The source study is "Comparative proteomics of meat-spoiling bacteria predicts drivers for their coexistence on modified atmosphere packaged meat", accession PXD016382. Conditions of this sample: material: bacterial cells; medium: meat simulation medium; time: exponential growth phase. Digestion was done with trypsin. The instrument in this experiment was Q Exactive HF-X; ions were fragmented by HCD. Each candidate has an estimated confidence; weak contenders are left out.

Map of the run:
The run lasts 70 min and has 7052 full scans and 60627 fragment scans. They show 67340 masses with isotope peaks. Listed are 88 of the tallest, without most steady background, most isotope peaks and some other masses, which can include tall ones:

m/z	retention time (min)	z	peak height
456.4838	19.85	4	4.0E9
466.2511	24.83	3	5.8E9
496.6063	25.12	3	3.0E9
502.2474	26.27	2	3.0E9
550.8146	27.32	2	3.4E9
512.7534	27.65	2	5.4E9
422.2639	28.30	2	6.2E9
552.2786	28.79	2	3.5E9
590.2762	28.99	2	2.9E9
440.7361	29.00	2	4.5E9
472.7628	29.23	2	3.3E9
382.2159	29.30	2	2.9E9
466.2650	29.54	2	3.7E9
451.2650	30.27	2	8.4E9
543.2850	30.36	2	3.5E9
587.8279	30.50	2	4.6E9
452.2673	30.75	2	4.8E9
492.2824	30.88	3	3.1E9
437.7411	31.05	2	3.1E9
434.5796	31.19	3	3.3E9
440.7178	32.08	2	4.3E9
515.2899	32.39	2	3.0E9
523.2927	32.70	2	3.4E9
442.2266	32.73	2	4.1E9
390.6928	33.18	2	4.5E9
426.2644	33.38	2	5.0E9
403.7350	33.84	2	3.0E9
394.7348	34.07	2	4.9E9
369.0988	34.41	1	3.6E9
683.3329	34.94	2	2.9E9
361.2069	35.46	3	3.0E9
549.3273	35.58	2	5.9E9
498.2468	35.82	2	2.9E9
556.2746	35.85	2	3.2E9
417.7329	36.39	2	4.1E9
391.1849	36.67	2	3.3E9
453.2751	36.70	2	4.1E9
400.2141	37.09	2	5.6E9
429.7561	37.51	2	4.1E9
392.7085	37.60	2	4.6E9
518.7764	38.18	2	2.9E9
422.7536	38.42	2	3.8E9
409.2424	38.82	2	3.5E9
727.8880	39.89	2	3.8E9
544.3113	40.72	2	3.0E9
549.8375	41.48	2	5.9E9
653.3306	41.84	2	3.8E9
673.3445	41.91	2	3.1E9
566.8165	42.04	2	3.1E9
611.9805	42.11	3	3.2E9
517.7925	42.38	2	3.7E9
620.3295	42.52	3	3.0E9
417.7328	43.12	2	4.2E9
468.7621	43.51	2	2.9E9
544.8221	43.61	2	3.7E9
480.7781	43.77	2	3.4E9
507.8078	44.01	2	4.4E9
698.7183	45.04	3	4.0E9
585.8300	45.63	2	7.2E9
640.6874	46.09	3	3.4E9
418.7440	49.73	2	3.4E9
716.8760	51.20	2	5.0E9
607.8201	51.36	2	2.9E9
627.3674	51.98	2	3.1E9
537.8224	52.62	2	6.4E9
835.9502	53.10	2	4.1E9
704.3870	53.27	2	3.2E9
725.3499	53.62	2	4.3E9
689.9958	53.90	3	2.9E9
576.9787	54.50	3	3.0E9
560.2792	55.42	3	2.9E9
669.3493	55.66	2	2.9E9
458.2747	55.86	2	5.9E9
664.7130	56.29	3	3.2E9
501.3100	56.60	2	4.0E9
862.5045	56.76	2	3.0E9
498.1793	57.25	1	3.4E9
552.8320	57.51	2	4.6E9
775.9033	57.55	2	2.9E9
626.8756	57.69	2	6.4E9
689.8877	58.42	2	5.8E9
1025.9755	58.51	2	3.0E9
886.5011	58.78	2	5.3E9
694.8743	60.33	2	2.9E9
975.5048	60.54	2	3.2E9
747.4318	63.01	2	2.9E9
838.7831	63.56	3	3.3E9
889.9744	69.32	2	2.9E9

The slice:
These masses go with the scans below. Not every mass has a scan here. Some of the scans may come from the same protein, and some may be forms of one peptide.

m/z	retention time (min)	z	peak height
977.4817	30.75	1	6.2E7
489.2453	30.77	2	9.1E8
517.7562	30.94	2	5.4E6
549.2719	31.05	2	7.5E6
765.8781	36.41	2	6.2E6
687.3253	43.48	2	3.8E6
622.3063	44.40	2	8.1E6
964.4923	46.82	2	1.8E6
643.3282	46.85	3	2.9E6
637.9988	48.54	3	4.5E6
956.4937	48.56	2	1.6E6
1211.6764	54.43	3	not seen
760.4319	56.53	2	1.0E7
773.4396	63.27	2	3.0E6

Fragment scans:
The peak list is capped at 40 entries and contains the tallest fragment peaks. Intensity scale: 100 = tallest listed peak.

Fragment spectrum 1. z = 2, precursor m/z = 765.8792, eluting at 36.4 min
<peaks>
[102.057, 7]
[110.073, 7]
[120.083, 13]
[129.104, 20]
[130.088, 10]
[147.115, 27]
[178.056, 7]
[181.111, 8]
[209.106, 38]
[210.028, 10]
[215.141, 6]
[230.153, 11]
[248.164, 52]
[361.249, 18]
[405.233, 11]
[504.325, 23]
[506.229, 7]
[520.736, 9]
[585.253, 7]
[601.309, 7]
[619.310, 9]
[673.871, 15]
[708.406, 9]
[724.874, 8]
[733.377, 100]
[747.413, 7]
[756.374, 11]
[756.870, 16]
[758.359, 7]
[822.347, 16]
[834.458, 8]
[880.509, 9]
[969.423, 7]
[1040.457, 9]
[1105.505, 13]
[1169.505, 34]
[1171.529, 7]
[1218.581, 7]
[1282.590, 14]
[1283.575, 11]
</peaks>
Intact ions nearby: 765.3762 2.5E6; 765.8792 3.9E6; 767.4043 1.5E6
Match: RNM[+15.9949]TTSDFAEITK with an M+1 precursor
Conf.: confident, 99%
Protein: Large ribosomal subunit protein uL2 (rplB, A0AB35G078)
Peak identities:
  147.115 y1
  248.164 y2
  361.249 y3
  708.406 y6
  822.347 b7
  969.423 b8
  1040.457 b9
  520.736 b9++
  1169.505 b10
  585.253 b10++
  1282.590 b11
  129.104 y1-H2O
  130.088 y1-NH3
  230.153 y2-H2O
  1105.505 b10-CH4SO
  733.377 parent-CH4SO++
  756.374 parent-H2O++
  756.870 parent-NH3++
  215.141 int IT
  102.057 imm(E)
  120.083 imm(F)

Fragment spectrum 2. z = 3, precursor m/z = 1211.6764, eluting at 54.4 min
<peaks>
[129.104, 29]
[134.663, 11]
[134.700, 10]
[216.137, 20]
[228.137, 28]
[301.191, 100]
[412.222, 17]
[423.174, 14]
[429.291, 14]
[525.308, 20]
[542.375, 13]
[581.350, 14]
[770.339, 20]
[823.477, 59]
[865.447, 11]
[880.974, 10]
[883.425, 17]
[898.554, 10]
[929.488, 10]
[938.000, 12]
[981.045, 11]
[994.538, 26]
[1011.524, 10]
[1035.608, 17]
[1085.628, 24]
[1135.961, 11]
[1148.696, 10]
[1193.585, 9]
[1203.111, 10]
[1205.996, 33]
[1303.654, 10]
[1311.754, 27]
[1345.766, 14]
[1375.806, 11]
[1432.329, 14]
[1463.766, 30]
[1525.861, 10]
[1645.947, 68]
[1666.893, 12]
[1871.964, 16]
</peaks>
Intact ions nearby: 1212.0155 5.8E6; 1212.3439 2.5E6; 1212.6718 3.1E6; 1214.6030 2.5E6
Match: VQSGPDADIKPGNALPLSNIPEGTLIHNIELKPGK
Conf.: probable, 90%
Protein: Large ribosomal subunit protein uL2 (rplB, A0AB35G078)
Peak identities:
  301.191 y3
  429.291 y4
  542.375 y5
  898.554 y8
  1035.608 y9
  1148.696 y10
  1645.947 y15
  823.477 y15++
  1085.628 y20++
  1311.754 y25++
  1375.806 y26++
  1432.329 y27++
  1135.961 y33+++
  228.137 b2
  770.339 b8
  883.425 b9
  1011.524 b10
  1463.766 b15
  880.974 b18++
  938.000 b19++
  994.538 b20++
  129.104 y1-H2O
  929.488 b19-NH3++
  1205.996 parent-NH3+++
  412.222 int PLSN
  525.308 int PLSNI

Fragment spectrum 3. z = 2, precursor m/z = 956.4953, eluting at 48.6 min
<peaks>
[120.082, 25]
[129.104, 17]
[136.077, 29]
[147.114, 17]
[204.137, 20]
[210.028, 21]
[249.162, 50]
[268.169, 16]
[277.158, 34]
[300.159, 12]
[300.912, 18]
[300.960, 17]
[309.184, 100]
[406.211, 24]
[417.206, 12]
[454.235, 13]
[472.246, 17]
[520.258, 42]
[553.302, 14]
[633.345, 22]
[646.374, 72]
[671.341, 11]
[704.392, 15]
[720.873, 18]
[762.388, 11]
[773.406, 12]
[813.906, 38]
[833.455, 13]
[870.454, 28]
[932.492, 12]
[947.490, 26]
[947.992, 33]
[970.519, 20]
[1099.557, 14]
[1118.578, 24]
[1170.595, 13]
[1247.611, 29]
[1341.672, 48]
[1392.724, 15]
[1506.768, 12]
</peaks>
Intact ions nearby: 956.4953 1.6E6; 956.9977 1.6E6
Match: ATIGEVGNAEHSLINW[+15.9949]GK
Conf.: probable, 90%
Protein: Large ribosomal subunit protein uL2 (rplB, A0AB35G078)
Peak identities:
  147.114 y1
  204.137 y2
  406.211 y3
  520.258 y4
  633.345 y5
  833.455 y7
  970.519 y8
  1099.557 y9
  1170.595 y10
  1341.672 y12
  671.341 y12++
  720.873 y13++
  813.906 y15++
  870.454 y16++
  472.246 b5
  1392.724 b14
  1506.768 b15
  129.104 y1-H2O
  268.169 b3-H2O
  454.235 b5-H2O
  553.302 b6-H2O
  947.490 parent-H2O++
  947.992 parent-NH3++
  300.159 int IGE

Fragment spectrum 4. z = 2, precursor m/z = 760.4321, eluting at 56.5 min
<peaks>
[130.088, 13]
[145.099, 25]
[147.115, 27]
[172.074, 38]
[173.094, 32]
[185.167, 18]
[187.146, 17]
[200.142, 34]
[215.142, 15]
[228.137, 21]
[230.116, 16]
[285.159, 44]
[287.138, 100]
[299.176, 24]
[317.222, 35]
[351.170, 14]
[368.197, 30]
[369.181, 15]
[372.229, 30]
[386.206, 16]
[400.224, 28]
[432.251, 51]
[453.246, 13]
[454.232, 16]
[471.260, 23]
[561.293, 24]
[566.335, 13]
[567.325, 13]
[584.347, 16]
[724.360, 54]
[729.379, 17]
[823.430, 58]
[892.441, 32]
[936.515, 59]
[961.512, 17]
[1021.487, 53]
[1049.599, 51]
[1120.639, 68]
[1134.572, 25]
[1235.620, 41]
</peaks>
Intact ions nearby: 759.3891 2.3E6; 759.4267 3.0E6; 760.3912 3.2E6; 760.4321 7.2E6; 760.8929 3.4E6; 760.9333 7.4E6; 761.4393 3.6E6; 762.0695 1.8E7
Match: TANIALLVYEDGIK
Conf.: confident, 99%
Protein: Large ribosomal subunit protein uL2 (rplB, A0AB35G078)
Peak identities:
  147.115 y1
  317.222 y3
  432.251 y4
  561.293 y5
  724.360 y6
  823.430 y7
  936.515 y8
  1049.599 y9
  1120.639 y10
  173.094 b2
  287.138 b3
  400.224 b4
  471.260 b5
  584.347 b6
  130.088 y1-NH3
  453.246 b5-H2O
  454.232 b5-NH3
  566.335 b6-H2O
  567.325 b6-NH3
  145.099 a2
  372.229 a4
  200.142 int NI-CO
  228.137 int NI
  299.176 int ANI

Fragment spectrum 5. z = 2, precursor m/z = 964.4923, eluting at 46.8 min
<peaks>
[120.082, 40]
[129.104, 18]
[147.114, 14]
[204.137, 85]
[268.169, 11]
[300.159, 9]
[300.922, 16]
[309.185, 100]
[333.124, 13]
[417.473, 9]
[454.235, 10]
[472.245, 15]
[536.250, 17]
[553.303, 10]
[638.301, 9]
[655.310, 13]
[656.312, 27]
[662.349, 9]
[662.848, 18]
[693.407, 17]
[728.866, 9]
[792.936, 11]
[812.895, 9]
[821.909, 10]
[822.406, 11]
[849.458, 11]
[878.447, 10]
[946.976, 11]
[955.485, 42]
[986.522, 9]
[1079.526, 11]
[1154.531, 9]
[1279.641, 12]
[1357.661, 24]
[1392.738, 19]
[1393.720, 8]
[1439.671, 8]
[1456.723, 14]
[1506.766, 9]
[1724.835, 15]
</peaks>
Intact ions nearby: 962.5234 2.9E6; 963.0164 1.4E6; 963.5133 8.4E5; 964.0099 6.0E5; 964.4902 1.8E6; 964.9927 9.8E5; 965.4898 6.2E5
Compared with scan 3, the neutral mass is about 15.99 Da heavier. Recurring here: scan 3's b5, b14, b15, y1 and y2. Shifted by that mass, divided by the ion's charge: scan 3's y4 to 536.250, y7 to 849.458, y8 to 986.522, y12 to 1357.661, y13++ to 728.866.
Match: ATIGEVGNAEHSLINW[+31.9898]GK
Conf.: probable, 90%
Protein: Large ribosomal subunit protein uL2 (rplB, A0AB35G078)
Peak identities:
  147.114 y1
  204.137 y2
  536.250 y4
  849.458 y7
  986.522 y8
  1357.661 y12
  1456.723 y13
  728.866 y13++
  821.909 y15++
  878.447 y16++
  472.245 b5
  1079.526 b11
  1279.641 b13
  1392.738 b14
  1506.766 b15
  1724.835 b16
  129.104 y1-H2O
  812.895 y15-H2O++
  268.169 b3-H2O
  454.235 b5-H2O
  553.303 b6-H2O
  955.485 parent-H2O++
  300.159 int IGE
  333.124 int NW[+31.9898]
  822.406 y15++ iso1

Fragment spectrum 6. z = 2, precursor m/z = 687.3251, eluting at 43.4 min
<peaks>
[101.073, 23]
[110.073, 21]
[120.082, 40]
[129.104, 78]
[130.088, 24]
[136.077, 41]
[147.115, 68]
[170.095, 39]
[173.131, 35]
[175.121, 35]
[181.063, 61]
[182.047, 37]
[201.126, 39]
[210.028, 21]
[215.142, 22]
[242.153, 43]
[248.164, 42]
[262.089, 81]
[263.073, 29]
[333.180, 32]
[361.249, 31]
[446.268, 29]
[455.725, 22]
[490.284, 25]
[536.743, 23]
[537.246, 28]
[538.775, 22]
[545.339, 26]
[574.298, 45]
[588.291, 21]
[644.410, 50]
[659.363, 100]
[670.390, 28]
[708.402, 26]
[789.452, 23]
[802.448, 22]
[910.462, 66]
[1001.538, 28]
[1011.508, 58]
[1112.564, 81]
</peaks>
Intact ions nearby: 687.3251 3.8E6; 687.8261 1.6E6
Match: NM[+15.9949]TTSDFAEITK
Conf.: confident, 99%
Protein: Large ribosomal subunit protein uL2 (rplB, A0AB35G078)
Peak identities:
  147.115 y1
  248.164 y2
  361.249 y3
  708.402 y6
  910.462 y8
  1011.508 y9
  1112.564 y10
  262.089 b2
  129.104 y1-H2O
  130.088 y1-NH3
  120.082 imm(F)

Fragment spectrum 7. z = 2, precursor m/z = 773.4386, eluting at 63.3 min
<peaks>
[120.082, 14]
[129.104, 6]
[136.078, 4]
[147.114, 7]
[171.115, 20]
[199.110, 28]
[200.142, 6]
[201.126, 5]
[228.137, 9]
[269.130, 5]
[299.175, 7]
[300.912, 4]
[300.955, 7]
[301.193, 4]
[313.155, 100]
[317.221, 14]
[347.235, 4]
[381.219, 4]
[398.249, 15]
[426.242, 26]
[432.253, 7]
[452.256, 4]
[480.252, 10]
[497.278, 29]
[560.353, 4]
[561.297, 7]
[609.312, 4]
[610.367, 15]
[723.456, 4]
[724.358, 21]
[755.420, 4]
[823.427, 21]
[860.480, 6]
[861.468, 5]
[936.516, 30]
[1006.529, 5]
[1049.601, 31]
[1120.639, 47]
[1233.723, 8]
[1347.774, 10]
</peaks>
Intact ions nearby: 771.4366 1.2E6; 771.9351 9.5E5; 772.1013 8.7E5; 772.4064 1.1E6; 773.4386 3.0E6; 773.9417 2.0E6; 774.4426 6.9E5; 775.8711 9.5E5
Compared with scan 4, the neutral mass is about 26.01 Da heavier. Shared peaks include scan 4's y3, y4, y5, y6, y7, y8, y9 and y10. Shifted by that mass: that scan's b2 to 199.110, b3 to 313.155, b4 to 426.242, b5 to 497.278, b6 to 610.367.
Match: [+26.0157]-TANIALLVYEDGIK
Conf.: probable, 85%
Protein: Large ribosomal subunit protein uL2 (rplB, A0AB35G078)
Peak identities:
  147.114 y1
  317.221 y3
  432.253 y4
  561.297 y5
  724.358 y6
  823.427 y7
  936.516 y8
  1049.601 y9
  1120.639 y10
  1233.723 y11
  1347.774 y12
  199.110 b2
  313.155 b3
  426.242 b4
  497.278 b5
  610.367 b6
  723.456 b7
  129.104 y1-H2O
  480.252 b5-NH3
  171.115 a2
  200.142 int NI-CO
  228.137 int NI
  299.175 int ANI
  136.078 imm(Y)

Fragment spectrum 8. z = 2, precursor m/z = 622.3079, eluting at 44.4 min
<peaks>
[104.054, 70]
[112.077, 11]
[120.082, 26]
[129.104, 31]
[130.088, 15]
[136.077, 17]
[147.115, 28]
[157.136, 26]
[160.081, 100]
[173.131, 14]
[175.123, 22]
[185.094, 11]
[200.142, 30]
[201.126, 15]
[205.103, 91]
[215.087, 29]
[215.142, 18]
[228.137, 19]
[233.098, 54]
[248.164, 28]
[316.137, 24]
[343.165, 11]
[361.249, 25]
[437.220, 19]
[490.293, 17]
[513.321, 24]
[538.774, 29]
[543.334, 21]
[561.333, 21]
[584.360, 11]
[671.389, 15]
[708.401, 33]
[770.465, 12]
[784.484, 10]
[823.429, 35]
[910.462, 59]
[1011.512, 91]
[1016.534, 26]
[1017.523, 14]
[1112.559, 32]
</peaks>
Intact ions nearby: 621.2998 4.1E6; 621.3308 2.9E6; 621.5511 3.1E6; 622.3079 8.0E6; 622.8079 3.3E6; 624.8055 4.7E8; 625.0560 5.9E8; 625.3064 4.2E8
Compared with scan 6, the neutral mass is about 130.03 Da lighter. Recurring here: that scan's y1, y2, y3, y6, y8, y9 and y10.
Match: MTTSDFAEITK
Conf.: confident, 99%
Protein: Large ribosomal subunit protein uL2 (rplB, A0AB35G078)
Peak identities:
  147.115 y1
  248.164 y2
  361.249 y3
  490.293 y4
  561.333 y5
  708.401 y6
  823.429 y7
  910.462 y8
  1011.512 y9
  1112.559 y10
  233.098 b2
  129.104 y1-H2O
  130.088 y1-NH3
  215.087 b2-H2O
  316.137 b3-H2O
  205.103 a2
  215.142 int IT
  104.054 imm(M)
  120.082 imm(F)

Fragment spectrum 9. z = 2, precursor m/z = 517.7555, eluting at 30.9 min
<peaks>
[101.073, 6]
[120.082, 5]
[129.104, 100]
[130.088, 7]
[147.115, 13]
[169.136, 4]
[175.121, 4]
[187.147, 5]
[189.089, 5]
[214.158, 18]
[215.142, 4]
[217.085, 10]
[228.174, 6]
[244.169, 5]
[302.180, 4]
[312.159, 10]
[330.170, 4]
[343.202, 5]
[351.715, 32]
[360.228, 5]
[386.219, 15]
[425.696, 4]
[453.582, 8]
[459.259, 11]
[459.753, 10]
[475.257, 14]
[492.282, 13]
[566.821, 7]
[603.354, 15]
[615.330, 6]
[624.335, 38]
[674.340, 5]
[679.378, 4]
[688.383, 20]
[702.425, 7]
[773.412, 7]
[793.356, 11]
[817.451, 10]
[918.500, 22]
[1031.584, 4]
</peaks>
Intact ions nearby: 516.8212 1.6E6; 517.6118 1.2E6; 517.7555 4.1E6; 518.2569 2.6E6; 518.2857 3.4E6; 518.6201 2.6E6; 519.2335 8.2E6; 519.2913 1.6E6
Match: [+57.0215]-AIEYDPNR
Conf.: unlikely, 25%
Protein: Large ribosomal subunit protein uL2 (rplB, A0AB35G078), if the peptide is right
Peak identities:
  175.121 y1
  386.219 y3
  793.356 y6
  101.073 a1
  214.158 a2
  343.202 a3

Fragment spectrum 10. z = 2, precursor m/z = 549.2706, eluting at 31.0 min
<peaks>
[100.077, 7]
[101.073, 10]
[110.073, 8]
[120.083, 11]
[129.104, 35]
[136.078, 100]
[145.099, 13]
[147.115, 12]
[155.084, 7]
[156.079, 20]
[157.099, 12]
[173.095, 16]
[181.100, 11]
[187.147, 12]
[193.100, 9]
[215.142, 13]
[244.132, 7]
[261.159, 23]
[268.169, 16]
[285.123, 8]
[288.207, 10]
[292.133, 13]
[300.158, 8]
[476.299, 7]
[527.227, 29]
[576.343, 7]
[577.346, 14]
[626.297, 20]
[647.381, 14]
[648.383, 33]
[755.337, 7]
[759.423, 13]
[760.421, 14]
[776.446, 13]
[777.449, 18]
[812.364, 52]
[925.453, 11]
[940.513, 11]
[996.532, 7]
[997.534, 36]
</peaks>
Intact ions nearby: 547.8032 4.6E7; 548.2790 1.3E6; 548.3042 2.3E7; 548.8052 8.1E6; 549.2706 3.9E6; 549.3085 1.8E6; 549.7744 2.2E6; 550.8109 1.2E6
Match: ATIGEVGNAEH
Conf.: confident, 99%
Protein: Large ribosomal subunit protein uL2 (rplB, A0AB35G078)
Peak identities:
  156.079 y1
  285.123 y2
  527.227 y5
  626.297 y6
  755.337 y7
  812.364 y8
  925.453 y9
  173.095 b2
  155.084 b2-H2O
  268.169 b3-H2O
  145.099 a2
  300.158 int IGE
  110.073 imm(H)

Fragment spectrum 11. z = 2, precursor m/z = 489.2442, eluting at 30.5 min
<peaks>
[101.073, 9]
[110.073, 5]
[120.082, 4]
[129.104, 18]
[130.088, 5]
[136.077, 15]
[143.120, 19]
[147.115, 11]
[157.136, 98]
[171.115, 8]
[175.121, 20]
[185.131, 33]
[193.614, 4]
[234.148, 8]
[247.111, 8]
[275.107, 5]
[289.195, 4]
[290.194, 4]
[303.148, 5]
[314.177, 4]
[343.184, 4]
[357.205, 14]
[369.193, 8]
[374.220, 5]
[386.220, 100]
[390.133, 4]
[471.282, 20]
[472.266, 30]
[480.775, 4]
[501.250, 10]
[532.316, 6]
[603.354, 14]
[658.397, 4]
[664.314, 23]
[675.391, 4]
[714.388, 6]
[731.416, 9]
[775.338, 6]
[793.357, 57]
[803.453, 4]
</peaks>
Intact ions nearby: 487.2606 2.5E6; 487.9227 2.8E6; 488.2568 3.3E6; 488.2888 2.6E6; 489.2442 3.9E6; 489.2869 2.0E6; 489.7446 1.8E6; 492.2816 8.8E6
Match: AIEYDPNR
Conf.: confident, 99%
Protein: Large ribosomal subunit protein uL2 (rplB, A0AB35G078)
Peak identities:
  175.121 y1
  386.220 y3
  501.250 y4
  664.314 y5
  793.357 y6
  185.131 b2
  314.177 b3
  369.193 y3-NH3
  157.136 a2
  136.077 imm(Y)

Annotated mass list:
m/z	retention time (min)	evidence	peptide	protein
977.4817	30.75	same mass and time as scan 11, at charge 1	AIEYDPNR	rplB
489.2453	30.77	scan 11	AIEYDPNR	rplB
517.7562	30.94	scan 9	[+57.0215]-AIEYDPNR (only a guess)	rplB, if the peptide is right
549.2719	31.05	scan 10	ATIGEVGNAEH	rplB
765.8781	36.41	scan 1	RNM[+15.9949]TTSDFAEITK with an M+1 precursor	rplB
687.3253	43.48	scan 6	NM[+15.9949]TTSDFAEITK	rplB
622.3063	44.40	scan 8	MTTSDFAEITK	rplB
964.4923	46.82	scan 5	ATIGEVGNAEHSLINW[+31.9898]GK	rplB
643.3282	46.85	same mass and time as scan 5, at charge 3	ATIGEVGNAEHSLINW[+31.9898]GK	rplB
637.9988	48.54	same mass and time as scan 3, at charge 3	ATIGEVGNAEHSLINW[+15.9949]GK	rplB
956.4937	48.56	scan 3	ATIGEVGNAEHSLINW[+15.9949]GK	rplB
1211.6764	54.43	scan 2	VQSGPDADIKPGNALPLSNIPEGTLIHNIELKPGK	rplB
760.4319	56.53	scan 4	TANIALLVYEDGIK	rplB
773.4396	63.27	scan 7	[+26.0157]-TANIALLVYEDGIK	rplB

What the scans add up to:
- Scans 1, 2, 3, 4, 5, 6, 7, 8, 10 and 11: 8 peptides of Large ribosomal subunit protein uL2 (rplB, A0AB35G078). These scans cover residues 14-26, 80-101, 116-150 and 190-207 of its 277 residues. Scan 9 may belong here too.